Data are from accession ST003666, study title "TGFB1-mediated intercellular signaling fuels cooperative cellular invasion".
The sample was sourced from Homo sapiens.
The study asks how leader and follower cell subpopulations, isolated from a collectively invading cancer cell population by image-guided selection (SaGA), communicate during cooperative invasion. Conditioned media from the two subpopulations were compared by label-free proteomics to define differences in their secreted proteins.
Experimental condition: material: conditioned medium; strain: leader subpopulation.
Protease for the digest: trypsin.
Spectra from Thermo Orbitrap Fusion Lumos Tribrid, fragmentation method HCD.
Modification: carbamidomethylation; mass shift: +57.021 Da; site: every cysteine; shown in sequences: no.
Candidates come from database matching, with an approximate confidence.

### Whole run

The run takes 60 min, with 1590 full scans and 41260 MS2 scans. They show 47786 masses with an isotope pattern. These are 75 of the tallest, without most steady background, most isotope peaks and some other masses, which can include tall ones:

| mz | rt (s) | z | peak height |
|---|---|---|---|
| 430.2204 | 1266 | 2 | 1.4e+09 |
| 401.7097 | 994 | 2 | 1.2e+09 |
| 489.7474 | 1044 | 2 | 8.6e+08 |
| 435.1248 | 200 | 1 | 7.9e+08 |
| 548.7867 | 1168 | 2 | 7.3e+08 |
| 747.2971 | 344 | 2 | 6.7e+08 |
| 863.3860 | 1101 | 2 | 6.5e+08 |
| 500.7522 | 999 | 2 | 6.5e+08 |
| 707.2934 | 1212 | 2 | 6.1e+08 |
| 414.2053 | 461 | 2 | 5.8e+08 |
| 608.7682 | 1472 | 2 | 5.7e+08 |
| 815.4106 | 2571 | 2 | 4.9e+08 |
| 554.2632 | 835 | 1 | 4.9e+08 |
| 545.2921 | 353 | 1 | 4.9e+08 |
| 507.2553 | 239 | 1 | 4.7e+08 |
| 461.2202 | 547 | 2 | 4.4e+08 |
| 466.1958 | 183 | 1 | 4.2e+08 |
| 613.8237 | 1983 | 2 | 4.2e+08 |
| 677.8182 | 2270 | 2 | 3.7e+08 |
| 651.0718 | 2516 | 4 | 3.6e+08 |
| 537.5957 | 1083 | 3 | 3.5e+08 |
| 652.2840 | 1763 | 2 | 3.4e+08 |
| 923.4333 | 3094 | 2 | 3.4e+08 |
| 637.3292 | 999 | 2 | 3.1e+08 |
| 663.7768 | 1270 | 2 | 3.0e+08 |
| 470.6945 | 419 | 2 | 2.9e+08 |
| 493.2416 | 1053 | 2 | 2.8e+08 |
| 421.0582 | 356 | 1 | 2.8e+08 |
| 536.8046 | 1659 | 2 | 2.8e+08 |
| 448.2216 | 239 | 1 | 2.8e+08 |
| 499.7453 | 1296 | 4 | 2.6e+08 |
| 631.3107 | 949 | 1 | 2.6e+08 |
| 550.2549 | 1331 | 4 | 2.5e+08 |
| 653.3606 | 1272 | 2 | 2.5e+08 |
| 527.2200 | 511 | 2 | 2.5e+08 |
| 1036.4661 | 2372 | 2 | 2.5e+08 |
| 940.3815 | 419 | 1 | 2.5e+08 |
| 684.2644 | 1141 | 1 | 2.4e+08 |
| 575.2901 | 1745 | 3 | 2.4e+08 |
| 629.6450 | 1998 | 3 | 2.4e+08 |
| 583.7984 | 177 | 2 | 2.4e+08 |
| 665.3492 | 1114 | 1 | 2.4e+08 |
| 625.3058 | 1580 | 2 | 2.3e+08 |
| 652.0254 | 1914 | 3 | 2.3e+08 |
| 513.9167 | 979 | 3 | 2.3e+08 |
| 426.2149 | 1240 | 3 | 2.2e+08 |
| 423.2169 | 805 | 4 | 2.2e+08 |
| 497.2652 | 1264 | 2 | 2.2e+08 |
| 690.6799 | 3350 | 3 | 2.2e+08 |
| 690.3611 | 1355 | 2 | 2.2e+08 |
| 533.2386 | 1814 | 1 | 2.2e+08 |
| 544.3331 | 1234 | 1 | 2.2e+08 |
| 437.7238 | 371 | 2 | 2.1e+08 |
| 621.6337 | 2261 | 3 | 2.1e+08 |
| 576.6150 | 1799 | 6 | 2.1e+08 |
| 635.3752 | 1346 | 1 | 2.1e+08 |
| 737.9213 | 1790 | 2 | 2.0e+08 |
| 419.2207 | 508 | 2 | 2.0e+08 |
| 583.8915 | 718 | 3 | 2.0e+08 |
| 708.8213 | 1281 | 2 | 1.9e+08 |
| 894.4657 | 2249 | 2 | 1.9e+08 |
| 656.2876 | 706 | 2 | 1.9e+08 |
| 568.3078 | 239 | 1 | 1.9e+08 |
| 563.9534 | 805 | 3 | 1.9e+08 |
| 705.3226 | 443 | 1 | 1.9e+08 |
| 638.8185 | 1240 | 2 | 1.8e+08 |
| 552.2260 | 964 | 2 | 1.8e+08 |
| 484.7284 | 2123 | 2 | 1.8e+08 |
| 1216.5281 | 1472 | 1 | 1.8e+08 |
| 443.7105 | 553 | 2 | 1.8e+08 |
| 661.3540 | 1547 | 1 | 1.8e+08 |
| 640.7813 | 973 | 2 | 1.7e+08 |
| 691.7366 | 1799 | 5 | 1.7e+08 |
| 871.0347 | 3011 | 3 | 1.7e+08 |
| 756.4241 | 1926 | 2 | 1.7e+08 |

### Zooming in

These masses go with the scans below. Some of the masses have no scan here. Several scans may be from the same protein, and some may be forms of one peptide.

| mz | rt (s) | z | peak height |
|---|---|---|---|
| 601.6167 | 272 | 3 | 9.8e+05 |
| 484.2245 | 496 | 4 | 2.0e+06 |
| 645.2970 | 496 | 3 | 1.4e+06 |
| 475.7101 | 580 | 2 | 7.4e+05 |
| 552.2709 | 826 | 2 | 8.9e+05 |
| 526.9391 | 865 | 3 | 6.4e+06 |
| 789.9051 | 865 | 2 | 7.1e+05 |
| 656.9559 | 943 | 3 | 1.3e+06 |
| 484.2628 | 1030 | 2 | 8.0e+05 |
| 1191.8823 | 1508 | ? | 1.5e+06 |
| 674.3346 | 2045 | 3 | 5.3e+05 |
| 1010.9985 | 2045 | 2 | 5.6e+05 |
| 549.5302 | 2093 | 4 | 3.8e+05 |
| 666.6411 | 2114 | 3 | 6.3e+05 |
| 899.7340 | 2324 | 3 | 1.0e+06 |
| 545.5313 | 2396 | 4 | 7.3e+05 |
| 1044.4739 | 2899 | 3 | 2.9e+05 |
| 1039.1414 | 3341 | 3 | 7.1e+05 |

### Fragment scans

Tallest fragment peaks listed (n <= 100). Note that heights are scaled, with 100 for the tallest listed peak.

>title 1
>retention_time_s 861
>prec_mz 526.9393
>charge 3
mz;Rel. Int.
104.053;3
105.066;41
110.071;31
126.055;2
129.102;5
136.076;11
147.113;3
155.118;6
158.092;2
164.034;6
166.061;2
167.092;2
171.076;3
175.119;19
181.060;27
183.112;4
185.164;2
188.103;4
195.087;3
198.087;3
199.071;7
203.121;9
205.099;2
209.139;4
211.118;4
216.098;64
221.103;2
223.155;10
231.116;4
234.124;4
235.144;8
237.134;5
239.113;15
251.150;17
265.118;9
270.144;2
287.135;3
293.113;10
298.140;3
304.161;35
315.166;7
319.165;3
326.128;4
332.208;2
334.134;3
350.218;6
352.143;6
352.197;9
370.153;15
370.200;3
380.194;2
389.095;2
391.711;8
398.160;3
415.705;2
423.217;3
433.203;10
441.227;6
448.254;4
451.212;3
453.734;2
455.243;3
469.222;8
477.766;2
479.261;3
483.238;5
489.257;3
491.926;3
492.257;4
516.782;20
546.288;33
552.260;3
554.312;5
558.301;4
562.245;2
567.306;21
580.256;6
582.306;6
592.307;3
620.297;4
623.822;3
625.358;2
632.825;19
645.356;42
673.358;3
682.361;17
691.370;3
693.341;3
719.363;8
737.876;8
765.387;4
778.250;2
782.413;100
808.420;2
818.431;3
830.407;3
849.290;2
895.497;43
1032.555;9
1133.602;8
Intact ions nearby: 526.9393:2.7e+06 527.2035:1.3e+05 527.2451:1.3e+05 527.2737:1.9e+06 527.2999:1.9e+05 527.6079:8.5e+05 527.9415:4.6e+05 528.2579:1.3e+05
Marked peaks: 175.119 [y1] | 304.161 [y2] | 433.203 [y3] | 546.288 [y4] | 645.356 [y5] | 782.413 [y6] | 391.711 [y6++] | 895.497 [y7] | 448.254 [y7++] | 1032.555 [y8] | 516.782 [y8++] | 1133.602 [y9] | 567.306 [y9++] | 632.825 [y10++] | 682.361 [y11++] | 455.243 [y11+++] | 216.098 [b2] | 315.166 [b3] | 158.092 [y1-NH3] | 287.135 [y2-NH3] | 765.387 [y6-NH3] | 558.301 [y9-H2O++] | 623.822 [y10-H2O++] | 673.358 [y11-H2O++] | 737.876 [y12-NH3++] | 198.087 [b2-H2O] | 199.071 [b2-NH3] | 298.140 [b3-NH3] | 188.103 [a2] | 203.121 [int VM-CO] | 209.139 [int HV-CO] | 211.118 [int TH-CO] | 221.103 [int TH-H2O] | 223.155 [int HL-CO] | 231.116 [int VM] | 237.134 [int HV] | 239.113 [int TH] | 251.150 [int HL] | 350.218 [int LHV] | 352.143 [int MTH-H2O] | 352.197 [int THL] | 370.153 [int MTH] | 469.222 [int VMTH] | 479.261 [int HVIE] | 483.238 [int MTHL] | 489.257 [int THLH] | 104.053 [immonium M] | 110.071 [immonium H]
Assignment: SQVMTHLHVIEER (high, 99%)

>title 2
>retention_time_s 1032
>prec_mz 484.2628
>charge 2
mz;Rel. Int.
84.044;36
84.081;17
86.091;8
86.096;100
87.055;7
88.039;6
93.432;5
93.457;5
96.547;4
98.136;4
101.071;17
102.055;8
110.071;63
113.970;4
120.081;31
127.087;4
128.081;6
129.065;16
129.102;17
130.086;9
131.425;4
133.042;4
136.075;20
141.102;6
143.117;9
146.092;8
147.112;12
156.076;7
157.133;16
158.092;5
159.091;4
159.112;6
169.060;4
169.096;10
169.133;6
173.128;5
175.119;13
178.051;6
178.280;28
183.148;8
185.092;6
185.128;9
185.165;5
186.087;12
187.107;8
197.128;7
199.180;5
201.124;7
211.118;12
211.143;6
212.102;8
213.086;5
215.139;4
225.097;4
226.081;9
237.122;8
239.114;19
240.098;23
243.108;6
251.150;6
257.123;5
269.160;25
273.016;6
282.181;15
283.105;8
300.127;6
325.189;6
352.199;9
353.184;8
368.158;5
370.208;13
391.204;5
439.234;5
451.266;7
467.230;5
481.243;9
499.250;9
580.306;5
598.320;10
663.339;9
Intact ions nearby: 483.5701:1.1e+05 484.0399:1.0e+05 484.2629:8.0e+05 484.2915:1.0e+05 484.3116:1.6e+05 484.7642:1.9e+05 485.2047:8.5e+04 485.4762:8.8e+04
Marked peaks: 269.160 [y2] | 499.250 [y4] | 257.123 [b2] | 370.208 [b3] | 598.320 [b5] | 251.150 [y2-H2O] | 481.243 [y4-H2O] | 239.114 [b2-H2O] | 240.098 [b2-NH3] | 352.199 [b3-H2O] | 353.184 [b3-NH3] | 451.266 [b4-H2O] | 580.306 [b5-H2O] | 101.071 [a1] | 368.158 [int ETH] | 84.044 [immonium E-H2O] | 86.096 [immonium L/I] | 102.055 [immonium E] | 110.071 [immonium H]
Assignment: QQLVETHL (fairly high, 95%)

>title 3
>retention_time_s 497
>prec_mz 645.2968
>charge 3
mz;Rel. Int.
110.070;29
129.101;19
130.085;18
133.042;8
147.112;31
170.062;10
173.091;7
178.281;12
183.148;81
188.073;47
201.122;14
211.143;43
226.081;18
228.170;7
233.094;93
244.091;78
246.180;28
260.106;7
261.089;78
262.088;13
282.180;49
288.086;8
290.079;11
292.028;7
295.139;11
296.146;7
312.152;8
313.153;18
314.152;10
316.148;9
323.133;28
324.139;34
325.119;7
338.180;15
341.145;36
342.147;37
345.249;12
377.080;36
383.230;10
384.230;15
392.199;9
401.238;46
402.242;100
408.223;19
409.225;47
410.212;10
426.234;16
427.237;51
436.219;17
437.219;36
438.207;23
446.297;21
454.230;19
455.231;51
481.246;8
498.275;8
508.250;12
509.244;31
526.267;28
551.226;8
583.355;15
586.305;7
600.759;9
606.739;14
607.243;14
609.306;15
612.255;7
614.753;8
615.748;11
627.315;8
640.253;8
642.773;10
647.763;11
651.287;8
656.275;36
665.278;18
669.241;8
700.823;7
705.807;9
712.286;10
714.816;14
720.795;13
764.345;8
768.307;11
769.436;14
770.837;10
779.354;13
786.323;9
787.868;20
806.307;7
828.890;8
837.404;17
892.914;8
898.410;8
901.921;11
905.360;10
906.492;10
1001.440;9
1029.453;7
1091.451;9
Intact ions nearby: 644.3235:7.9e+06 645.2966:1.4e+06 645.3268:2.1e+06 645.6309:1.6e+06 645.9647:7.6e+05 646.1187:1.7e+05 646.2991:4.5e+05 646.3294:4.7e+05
Marked peaks: 147.112 [y1] | 246.180 [y2] | 345.249 [y3] | 446.297 [y4] | 583.355 [y5] | 769.436 [y6] | 906.492 [y7] | 586.305 [y9++] | 787.868 [y12++] | 837.404 [y13++] | 901.921 [y14++] | 261.089 [b2] | 129.101 [y1-H2O] | 130.085 [y1-NH3] | 228.170 [y2-H2O] | 779.354 [y12-NH3++] | 828.890 [y13-NH3++] | 892.914 [y14-H2O++] | 342.147 [b3-H2O] | 786.323 [b12-H2O++] | 233.094 [a2] | 338.180 [int HTV] | 110.070 [immonium H] | 133.042 [immonium C(cam)]
Assignment: MEVCENHQHWHTVVK (high, 99%)

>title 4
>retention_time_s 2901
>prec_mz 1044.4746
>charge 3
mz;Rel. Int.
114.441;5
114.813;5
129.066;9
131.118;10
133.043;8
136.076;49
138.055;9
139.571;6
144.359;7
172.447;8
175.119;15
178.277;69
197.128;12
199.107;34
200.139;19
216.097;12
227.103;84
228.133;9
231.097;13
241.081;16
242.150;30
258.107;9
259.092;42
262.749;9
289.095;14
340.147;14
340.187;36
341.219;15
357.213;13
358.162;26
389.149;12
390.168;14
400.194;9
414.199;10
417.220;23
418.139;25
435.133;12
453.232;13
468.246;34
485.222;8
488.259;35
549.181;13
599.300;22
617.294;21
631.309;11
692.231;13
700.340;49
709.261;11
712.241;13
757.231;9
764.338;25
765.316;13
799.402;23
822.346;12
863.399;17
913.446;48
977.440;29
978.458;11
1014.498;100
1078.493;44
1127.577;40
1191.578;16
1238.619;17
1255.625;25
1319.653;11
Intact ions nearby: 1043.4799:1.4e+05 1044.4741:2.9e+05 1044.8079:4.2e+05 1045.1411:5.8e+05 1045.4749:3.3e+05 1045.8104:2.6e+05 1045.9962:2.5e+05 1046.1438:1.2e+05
Marked peaks: 175.119 [y1] | 417.220 [y3] | 488.259 [y4] | 617.294 [y5] | 764.338 [y6] | 863.399 [y7] | 977.440 [y8] | 1078.493 [y9] | 1191.578 [y10] | 1319.653 [y11] | 259.092 [b2] | 358.162 [b3] | 599.300 [b5] | 400.194 [y3-NH3] | 700.340 [y6-CH4SO] | 799.402 [y7-CH4SO] | 913.446 [y8-CH4SO] | 1014.498 [y9-CH4SO] | 1127.577 [y10-CH4SO] | 241.081 [b2-H2O] | 340.147 [b3-H2O] | 453.232 [b4-H2O] | 231.097 [a2] | 340.187 [int PEL] | 341.219 [int VLQ] | 389.149 [int QEM] | 390.168 [int YPE] | 418.139 [int CQE] | 468.246 [int PELQ] | 549.181 [int CQEM] | 133.043 [immonium C(cam)] | 136.076 [immonium Y]
Assignment: EEVLQYCQEMYPELQITNVM(ox)EANQR (high, 99%)

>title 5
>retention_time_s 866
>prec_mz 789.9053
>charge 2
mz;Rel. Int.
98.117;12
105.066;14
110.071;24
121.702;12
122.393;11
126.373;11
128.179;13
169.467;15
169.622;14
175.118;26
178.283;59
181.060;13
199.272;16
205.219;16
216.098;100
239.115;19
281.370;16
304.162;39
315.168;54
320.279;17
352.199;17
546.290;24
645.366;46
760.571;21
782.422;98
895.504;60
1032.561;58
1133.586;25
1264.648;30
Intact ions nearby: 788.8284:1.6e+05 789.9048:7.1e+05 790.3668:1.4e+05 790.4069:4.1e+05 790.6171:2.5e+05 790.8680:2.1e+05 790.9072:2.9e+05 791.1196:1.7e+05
The same neutral mass as scan 1, in a different charge state and at about the same time. The peaks in common include scan 1's b3, y1, y2, y4, y5, y6, y7 and y8.
Marked peaks: 175.118 [y1] | 304.162 [y2] | 546.290 [y4] | 645.366 [y5] | 782.422 [y6] | 895.504 [y7] | 1032.561 [y8] | 1264.648 [y10] | 216.098 [b2] | 315.168 [b3] | 239.115 [int TH] | 352.199 [int THL] | 110.071 [immonium H]
Assignment: SQVMTHLHVIEER (high, 99%)

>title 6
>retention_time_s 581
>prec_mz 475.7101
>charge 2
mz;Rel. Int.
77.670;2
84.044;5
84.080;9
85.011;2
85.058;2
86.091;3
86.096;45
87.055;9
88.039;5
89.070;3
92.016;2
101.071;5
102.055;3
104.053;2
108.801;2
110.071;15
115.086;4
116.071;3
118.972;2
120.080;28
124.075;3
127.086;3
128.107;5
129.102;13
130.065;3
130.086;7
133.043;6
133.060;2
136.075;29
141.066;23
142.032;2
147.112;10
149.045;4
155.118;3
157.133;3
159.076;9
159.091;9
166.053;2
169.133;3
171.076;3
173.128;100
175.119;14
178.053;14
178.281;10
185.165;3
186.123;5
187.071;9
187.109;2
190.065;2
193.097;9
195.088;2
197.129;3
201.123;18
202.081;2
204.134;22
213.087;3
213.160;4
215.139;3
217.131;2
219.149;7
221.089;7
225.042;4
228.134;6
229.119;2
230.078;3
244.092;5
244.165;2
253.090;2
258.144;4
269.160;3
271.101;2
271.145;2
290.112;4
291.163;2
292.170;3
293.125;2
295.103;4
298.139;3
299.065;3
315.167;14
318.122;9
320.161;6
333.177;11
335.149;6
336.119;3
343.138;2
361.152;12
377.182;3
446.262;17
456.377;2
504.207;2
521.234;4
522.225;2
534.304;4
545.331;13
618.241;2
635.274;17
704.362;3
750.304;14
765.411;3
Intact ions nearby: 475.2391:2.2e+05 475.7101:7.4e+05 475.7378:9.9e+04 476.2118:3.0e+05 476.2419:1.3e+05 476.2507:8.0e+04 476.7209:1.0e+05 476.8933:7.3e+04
Marked peaks: 175.119 [y1] | 335.149 [y2] | 521.234 [y3] | 635.274 [y4] | 750.304 [y5] | 201.123 [b2] | 318.122 [y2-NH3] | 504.207 [y3-NH3] | 618.241 [y4-NH3] | 298.139 [b3-H2O] | 173.128 [a2] | 86.096 [immonium L/I] | 87.055 [immonium N] | 88.039 [immonium D] | 133.043 [immonium C(cam)] | 159.091 [immonium W]
Assignment: SIDNWCR (high, 98%)

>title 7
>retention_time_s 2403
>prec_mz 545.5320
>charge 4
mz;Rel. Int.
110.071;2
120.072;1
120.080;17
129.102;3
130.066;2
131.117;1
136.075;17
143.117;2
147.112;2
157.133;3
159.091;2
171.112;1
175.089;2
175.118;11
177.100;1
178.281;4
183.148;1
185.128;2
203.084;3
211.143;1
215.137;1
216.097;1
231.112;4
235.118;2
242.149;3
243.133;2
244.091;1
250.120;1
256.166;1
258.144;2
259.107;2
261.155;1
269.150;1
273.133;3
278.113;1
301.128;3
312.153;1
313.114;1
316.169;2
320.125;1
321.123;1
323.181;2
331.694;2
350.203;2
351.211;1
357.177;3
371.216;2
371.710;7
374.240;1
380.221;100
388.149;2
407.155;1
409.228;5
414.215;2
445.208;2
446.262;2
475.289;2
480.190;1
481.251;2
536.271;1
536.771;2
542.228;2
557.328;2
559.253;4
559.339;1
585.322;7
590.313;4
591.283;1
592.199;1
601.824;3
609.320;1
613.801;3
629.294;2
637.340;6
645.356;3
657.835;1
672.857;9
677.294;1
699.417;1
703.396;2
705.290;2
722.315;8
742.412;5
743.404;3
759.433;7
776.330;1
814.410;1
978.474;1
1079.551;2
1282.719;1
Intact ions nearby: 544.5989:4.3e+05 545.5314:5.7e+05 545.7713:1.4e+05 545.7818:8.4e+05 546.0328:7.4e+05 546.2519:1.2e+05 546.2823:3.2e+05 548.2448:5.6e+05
Marked peaks: 175.118 [y1] | 409.228 [y3] | 331.694 [y5++] | 759.433 [y6] | 380.221 [y6++] | 481.251 [y8++] | 601.824 [y10++] | 637.340 [y11++] | 672.857 [y12++] | 203.084 [b2] | 316.169 [b3] | 445.208 [b4] | 559.253 [b5] | 722.315 [b6] | 645.356 [y5-NH3] | 323.181 [y5-NH3++] | 742.412 [y6-NH3] | 371.710 [y6-NH3++] | 536.271 [y9-H2O++] | 536.771 [y9-NH3++] | 542.228 [b5-NH3] | 705.290 [b6-NH3] | 175.089 [a2] | 157.133 [int AL-CO] | 185.128 [int AL] | 215.137 [int LE-CO] | 216.097 [int QS] | 235.118 [int PH] | 242.149 [int LQ] | 243.133 [int LE] | 244.091 [int EN] | 250.120 [int NY-CO] | 256.166 [int LAA] | 278.113 [int NY] | 351.211 [int PPR] | 357.177 [int LEN] | 407.155 [int ENY] | 585.322 [int PPRPH] | 110.071 [immonium H] | 136.075 [immonium Y]
Assignment: MALENYLAALQSDPPRPHR (high, 99%)

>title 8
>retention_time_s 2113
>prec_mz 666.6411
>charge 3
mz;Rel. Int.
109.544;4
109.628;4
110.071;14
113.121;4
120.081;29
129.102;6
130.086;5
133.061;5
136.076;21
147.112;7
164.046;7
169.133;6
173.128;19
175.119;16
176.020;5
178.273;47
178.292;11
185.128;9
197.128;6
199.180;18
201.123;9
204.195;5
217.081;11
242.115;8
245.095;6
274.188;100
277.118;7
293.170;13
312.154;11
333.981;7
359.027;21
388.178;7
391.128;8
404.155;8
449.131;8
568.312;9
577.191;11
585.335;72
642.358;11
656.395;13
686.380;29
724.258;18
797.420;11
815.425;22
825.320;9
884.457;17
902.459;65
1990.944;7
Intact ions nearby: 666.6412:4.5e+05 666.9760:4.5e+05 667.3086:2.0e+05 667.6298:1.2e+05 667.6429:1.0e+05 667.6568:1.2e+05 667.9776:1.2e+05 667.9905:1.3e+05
Marked peaks: 175.119 [y1] | 274.188 [y2] | 585.335 [y5] | 293.170 [y5++] | 686.380 [y6] | 815.425 [y7] | 902.459 [y8] | 449.131 [b4] | 577.191 [b5] | 724.258 [b6] | 825.320 [b7] | 568.312 [y5-NH3] | 797.420 [y7-H2O] | 884.457 [y8-H2O] | 169.133 [int PV-CO] | 173.128 [int SI-CO] | 197.128 [int PV] | 201.123 [int SI] | 217.081 [int SE] | 312.154 [int PVD] | 391.128 [int M(ox)DQ] | 120.081 [immonium F]
Assignment: ADM(ox)DQFTASISETPVDVR (high, 99%)

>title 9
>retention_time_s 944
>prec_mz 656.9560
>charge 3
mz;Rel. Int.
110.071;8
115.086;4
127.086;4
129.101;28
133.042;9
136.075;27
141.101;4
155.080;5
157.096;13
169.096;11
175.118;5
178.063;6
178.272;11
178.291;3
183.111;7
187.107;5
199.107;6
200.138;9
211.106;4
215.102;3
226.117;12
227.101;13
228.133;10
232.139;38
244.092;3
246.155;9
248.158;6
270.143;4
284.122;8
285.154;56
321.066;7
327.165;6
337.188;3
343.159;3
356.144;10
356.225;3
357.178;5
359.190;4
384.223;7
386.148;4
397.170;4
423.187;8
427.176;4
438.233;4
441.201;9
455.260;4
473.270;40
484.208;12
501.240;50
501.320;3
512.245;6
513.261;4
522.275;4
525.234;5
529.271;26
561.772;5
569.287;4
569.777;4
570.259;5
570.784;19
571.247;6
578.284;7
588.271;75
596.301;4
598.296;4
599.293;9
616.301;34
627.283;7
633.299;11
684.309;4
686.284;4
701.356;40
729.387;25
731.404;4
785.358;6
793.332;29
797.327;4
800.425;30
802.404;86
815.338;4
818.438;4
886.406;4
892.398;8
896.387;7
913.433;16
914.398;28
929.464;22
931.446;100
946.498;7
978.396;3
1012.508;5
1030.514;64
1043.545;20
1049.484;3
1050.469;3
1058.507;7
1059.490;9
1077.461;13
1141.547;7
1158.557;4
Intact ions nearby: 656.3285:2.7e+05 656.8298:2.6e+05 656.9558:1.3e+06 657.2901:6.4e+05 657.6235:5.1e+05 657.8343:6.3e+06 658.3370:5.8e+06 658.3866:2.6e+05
Marked peaks: 248.158 [y2] | 473.270 [y4] | 633.299 [y5] | 793.332 [y6] | 397.170 [y6++] | 892.398 [y7] | 215.102 [b2] | 343.159 [b3] | 627.283 [b5] | 684.309 [b6] | 785.358 [b7] | 914.398 [b8] | 1077.461 [b9] | 797.327 [b13++] | 129.101 [y1-H2O] | 359.190 [y3-NH3] | 455.260 [y4-H2O] | 228.133 [y4-H2O++] | 896.387 [b8-H2O] | 187.107 [a2] | 599.293 [a5] | 886.406 [a8] | 110.071 [immonium H] | 133.042 [immonium C(cam)] | 136.075 [immonium Y]
Assignment: VDQFHGTEYVCCPQTK (high, 99%)

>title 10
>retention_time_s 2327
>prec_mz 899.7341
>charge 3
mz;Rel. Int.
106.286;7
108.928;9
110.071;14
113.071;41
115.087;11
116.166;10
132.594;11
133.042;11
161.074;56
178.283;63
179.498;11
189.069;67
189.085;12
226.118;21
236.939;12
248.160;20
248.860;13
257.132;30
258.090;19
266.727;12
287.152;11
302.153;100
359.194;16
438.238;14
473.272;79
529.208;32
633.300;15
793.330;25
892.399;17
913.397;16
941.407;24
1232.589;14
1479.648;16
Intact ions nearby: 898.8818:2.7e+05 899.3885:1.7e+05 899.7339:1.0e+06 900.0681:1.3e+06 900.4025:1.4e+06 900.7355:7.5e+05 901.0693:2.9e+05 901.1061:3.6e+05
Relative to scan 9, this peptide measures about 728.33 Da heavier. Recurring here: scan 9's y2, y4, y5, y6 and y7.
Marked peaks: 248.160 [y2] | 473.272 [y4] | 633.300 [y5] | 793.330 [y6] | 892.399 [y7] | 189.069 [b2] | 302.153 [b3] | 359.194 [y3-NH3] | 161.074 [a2] | 226.118 [int PQ] | 258.090 [int PC] | 529.208 [int PCGVD] | 110.071 [immonium H] | 133.042 [immonium C(cam)]
Assignment: GMLLPCGVDQFHGTEYVCCPQTK (fairly high, 90%)

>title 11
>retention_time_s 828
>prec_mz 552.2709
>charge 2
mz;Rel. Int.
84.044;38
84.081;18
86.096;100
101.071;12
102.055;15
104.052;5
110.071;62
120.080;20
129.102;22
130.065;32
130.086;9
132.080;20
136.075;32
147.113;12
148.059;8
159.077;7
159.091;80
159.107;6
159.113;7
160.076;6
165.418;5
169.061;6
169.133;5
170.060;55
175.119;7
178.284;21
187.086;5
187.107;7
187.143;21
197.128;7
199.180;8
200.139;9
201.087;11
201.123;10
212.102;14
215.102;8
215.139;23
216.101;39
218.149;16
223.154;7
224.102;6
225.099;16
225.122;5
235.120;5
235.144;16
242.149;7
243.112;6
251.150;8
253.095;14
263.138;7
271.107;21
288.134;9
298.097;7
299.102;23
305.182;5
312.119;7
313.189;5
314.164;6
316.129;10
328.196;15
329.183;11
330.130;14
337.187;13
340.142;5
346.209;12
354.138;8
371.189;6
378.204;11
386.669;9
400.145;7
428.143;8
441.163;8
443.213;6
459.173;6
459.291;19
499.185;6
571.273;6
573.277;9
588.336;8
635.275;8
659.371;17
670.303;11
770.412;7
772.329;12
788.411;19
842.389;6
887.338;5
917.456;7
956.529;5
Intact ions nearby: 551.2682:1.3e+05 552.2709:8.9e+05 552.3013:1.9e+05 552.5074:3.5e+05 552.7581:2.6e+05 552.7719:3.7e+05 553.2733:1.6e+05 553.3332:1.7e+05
Marked peaks: 147.113 [y1] | 218.149 [y2] | 346.209 [y3] | 459.291 [y4] | 588.336 [y5] | 659.371 [y6] | 788.411 [y7] | 917.456 [y8] | 316.129 [b2] | 129.102 [y1-H2O] | 130.086 [y1-NH3] | 200.139 [y2-H2O] | 201.123 [y2-NH3] | 328.196 [y3-H2O] | 329.183 [y3-NH3] | 288.134 [a2] | 312.119 [int EEA-H2O] | 313.189 [int LQA] | 330.130 [int EEA] | 371.189 [int ELQ] | 443.213 [int EAEL] | 459.173 [int EEAE] | 84.044 [immonium E-H2O] | 84.081 [immonium K-NH3] | 86.096 [immonium L/I] | 101.071 [immonium Q] | 102.055 [immonium E] | 159.091 [immonium W]
Assignment: WEEAELQAK (high, 99%)

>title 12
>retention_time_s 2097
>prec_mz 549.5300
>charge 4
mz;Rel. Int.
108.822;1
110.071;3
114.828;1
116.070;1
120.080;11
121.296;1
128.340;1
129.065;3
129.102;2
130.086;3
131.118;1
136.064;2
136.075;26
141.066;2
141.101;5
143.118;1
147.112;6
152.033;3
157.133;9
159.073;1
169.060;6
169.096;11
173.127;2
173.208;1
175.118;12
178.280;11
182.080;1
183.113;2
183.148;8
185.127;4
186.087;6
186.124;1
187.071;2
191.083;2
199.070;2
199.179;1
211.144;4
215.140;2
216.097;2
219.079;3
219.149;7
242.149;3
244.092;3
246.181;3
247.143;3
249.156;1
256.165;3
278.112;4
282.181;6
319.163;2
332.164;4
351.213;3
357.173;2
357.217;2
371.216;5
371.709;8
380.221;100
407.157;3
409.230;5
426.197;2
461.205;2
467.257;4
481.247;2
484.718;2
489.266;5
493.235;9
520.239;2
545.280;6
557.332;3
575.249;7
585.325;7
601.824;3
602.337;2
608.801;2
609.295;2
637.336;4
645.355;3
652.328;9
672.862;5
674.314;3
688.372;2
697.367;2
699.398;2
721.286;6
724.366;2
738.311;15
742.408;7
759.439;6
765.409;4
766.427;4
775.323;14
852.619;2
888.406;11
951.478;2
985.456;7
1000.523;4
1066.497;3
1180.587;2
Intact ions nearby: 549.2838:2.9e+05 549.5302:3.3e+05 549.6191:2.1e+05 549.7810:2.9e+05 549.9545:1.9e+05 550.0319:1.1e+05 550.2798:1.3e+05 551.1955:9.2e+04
Compared with scan 7, this peptide measures about 15.99 Da heavier. Recurring here: scan 7's y1, y3, y6, y6++, y8++, y10++, y11++ and y12++. Shifted by that mass: that scan's b2 to 219.079, b3 to 332.164, b4 to 461.205, b5 to 575.249, b6 to 738.311.
Marked peaks: 175.118 [y1] | 409.230 [y3] | 759.439 [y6] | 380.221 [y6++] | 481.247 [y8++] | 545.280 [y9++] | 601.824 [y10++] | 637.336 [y11++] | 672.862 [y12++] | 219.079 [b2] | 332.164 [b3] | 461.205 [b4] | 575.249 [b5] | 738.311 [b6] | 645.355 [y5-NH3] | 742.408 [y6-NH3] | 371.709 [y6-NH3++] | 674.314 [b6-CH4SO] | 721.286 [b6-NH3] | 191.083 [a2] | 157.133 [int AL-CO] | 185.127 [int AL] | 216.097 [int QS] | 242.149 [int LQ] | 244.092 [int EN] | 256.165 [int LAA] | 278.112 [int NY] | 351.213 [int PPR] | 357.173 [int LEN] | 407.157 [int ENY] | 520.239 [int LENY] | 585.325 [int PPRPH] | 110.071 [immonium H] | 136.075 [immonium Y]
Assignment: M(ox)ALENYLAALQSDPPRPHR (high, 99%)

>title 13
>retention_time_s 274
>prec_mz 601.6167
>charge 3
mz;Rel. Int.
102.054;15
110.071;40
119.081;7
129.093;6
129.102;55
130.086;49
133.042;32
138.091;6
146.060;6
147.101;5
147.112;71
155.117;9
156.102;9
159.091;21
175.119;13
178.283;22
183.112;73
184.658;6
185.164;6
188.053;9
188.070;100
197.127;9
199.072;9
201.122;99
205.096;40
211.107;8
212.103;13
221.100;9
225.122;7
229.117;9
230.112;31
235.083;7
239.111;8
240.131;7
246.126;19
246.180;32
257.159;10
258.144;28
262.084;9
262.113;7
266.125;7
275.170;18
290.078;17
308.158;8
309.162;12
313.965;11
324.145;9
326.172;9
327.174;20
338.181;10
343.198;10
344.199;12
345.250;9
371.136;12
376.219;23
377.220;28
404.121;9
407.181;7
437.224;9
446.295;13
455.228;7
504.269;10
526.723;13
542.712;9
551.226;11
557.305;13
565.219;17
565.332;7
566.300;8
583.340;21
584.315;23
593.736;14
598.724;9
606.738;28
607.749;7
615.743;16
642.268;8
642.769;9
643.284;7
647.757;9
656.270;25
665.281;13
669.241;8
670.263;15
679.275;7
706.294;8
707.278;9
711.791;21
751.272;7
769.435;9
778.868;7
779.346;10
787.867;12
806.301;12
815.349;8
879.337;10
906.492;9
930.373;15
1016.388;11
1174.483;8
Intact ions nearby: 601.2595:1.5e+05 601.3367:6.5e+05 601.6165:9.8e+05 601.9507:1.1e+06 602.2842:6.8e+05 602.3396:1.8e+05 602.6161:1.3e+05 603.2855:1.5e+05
Relative to scan 3, the neutral mass is about 131.04 Da lighter. Recurring here: that scan's y1, y2, y3, y4, y6, y7 and y12++.
Marked peaks: 147.112 [y1] | 246.180 [y2] | 345.250 [y3] | 446.295 [y4] | 769.435 [y6] | 906.492 [y7] | 787.867 [y12++] | 229.117 [b2] | 679.275 [b10++] | 129.102 [y1-H2O] | 130.086 [y1-NH3] | 376.219 [y6-H2O++] | 778.868 [y12-H2O++] | 211.107 [b2-H2O] | 371.136 [b3-H2O] | 751.272 [b6-H2O] | 879.337 [b7-H2O] | 1016.388 [b8-H2O] | 670.263 [b10-H2O++] | 102.054 [a1] | 201.122 [a2] | 338.181 [int HTV] | 404.121 [int CEN] | 110.071 [immonium H] | 133.042 [immonium C(cam)] | 159.091 [immonium W]
Assignment: EVCENHQHWHTVVK (high, 99%)

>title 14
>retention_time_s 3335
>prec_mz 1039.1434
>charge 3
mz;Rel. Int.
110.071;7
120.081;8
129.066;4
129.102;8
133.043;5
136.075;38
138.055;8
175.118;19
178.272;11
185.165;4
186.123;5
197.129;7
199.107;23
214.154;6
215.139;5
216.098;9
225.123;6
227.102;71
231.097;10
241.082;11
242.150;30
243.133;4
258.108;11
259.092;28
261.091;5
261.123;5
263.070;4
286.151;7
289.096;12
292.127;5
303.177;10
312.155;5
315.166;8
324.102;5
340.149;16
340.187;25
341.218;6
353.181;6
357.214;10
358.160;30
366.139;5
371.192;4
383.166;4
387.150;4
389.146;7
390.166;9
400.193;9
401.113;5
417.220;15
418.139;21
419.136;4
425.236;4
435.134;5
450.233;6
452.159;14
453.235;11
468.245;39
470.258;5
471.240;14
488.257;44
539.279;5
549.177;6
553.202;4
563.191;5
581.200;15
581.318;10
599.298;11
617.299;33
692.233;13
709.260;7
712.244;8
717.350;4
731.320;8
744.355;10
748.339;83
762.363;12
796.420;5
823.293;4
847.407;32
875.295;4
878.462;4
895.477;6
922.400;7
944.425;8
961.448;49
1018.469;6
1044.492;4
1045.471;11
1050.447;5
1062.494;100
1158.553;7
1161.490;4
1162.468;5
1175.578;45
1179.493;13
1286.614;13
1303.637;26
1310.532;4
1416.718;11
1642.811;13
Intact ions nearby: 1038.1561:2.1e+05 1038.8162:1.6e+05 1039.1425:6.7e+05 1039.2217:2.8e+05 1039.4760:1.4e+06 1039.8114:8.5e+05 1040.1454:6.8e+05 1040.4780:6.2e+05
Relative to scan 4, this peptide measures about 15.99 Da lighter. Shared peaks include scan 4's b2, b3, b5, y1, y3, y4 and y5. Shifted by that mass: that scan's y6 to 748.339, y7 to 847.407, y8 to 961.448, y9 to 1062.494, y10 to 1175.578.
Marked peaks: 175.118 [y1] | 303.177 [y2] | 417.220 [y3] | 488.257 [y4] | 617.299 [y5] | 748.339 [y6] | 847.407 [y7] | 961.448 [y8] | 1062.494 [y9] | 1175.578 [y10] | 1303.637 [y11] | 1416.718 [y12] | 1642.811 [y14] | 259.092 [b2] | 358.160 [b3] | 471.240 [b4] | 599.298 [b5] | 762.363 [b6] | 922.400 [b7] | 1050.447 [b8] | 1179.493 [b9] | 1310.532 [b10] | 286.151 [y2-NH3] | 400.193 [y3-NH3] | 731.320 [y6-NH3] | 944.425 [y8-NH3] | 1044.492 [y9-H2O] | 1045.471 [y9-NH3] | 1158.553 [y10-NH3] | 1286.614 [y11-NH3] | 241.082 [b2-H2O] | 340.149 [b3-H2O] | 453.235 [b4-H2O] | 744.355 [b6-H2O] | 1161.490 [b9-H2O] | 1162.468 [b9-NH3] | 231.097 [a2] | 197.129 [int IT-H2O] | 199.107 [int PE-CO] | 214.154 [int LQ-CO] | 215.139 [int IT] | 216.098 [int TN] | 225.123 [int EL-H2O] | 227.102 [int PE] | 242.150 [int LQ] | 243.133 [int EL] | 258.108 [int QE] | 261.091 [int EM] | 261.123 [int YP] | 289.096 [int CQ] | 292.127 [int QY] | 315.166 [int TNV] | 324.102 [int YC] | 340.187 [int PEL] | 341.218 [int VLQ] | 353.181 [int ELQ-H2O] | 371.192 [int ELQ] | 389.146 [int QEM] | 390.166 [int YPE] | 418.139 [int CQE] | 452.159 [int QYC] | 468.245 [int PELQ] | 470.258 [int EVLQ] | 549.177 [int CQEM] | 581.200 [int YCQE] | 133.043 [immonium C(cam)] | 136.075 [immonium Y]
Assignment: EEVLQYCQEMYPELQITNVMEANQR (high, 99%)

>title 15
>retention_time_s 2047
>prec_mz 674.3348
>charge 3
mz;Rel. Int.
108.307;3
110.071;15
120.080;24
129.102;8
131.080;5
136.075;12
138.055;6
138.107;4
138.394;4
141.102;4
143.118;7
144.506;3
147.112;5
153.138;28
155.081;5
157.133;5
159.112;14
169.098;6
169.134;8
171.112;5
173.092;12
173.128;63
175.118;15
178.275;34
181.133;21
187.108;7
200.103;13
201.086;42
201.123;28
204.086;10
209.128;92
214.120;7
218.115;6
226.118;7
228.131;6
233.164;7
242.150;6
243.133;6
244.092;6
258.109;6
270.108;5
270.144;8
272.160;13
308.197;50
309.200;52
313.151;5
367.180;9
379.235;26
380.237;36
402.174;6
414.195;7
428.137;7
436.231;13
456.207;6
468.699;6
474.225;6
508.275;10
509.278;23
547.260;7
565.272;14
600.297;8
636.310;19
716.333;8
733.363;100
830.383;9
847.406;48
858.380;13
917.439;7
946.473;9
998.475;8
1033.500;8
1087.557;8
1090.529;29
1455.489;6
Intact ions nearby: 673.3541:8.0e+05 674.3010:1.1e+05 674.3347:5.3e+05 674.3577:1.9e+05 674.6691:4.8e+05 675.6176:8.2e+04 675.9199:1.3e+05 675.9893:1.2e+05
Marked peaks: 175.118 [y1] | 436.231 [y3] | 565.272 [y4] | 636.310 [y5] | 733.363 [y6] | 367.180 [y6++] | 847.406 [y7] | 946.473 [y8] | 1033.500 [y9] | 1090.529 [y10] | 201.123 [b2] | 272.160 [b3] | 547.260 [y4-H2O] | 716.333 [y6-NH3] | 830.383 [y7-NH3] | 173.128 [a2] | 258.109 [int AEG] | 120.080 [immonium F]
Assignment: SLAEGSVTSVGSVNPAENFR (high, 99%)

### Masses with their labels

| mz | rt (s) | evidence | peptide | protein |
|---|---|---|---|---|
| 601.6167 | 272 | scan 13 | EVCENHQHWHTVVK | APLP2 |
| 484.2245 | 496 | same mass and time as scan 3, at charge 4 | MEVCENHQHWHTVVK | APLP2 |
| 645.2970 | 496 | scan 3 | MEVCENHQHWHTVVK | APLP2 |
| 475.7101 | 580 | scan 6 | SIDNWCR | APLP2 |
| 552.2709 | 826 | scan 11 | WEEAELQAK | APLP2 |
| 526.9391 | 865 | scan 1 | SQVMTHLHVIEER | APLP2 |
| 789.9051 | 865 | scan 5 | SQVMTHLHVIEER | APLP2 |
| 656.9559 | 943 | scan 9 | VDQFHGTEYVCCPQTK | APLP2 |
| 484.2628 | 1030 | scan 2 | QQLVETHL | APLP2 |
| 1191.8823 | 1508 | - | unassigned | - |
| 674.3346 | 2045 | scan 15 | SLAEGSVTSVGSVNPAENFR | XRCC5 |
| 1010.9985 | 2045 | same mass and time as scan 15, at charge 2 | SLAEGSVTSVGSVNPAENFR | XRCC5 |
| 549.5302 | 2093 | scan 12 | M(ox)ALENYLAALQSDPPRPHR | APLP2 |
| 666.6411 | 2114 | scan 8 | ADM(ox)DQFTASISETPVDVR | APLP2 |
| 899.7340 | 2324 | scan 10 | GMLLPCGVDQFHGTEYVCCPQTK | APLP2 |
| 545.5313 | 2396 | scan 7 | MALENYLAALQSDPPRPHR | APLP2 |
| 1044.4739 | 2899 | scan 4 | EEVLQYCQEMYPELQITNVM(ox)EANQR | APLP2 |
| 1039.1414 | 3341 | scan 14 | EEVLQYCQEMYPELQITNVMEANQR | APLP2 |

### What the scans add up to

- Scans 1, 2, 3, 4, 5, 6, 7, 8, 9, 10, 11, 12, 13 and 14: 11 peptides of Amyloid beta precursor like protein 2 (APLP2, Q06481). These scans cover residues 85-109, 111-117, 157-171, 185-207, 412-420, 450-457, 470-488, 527-539 and 570-587 of its 763 residues.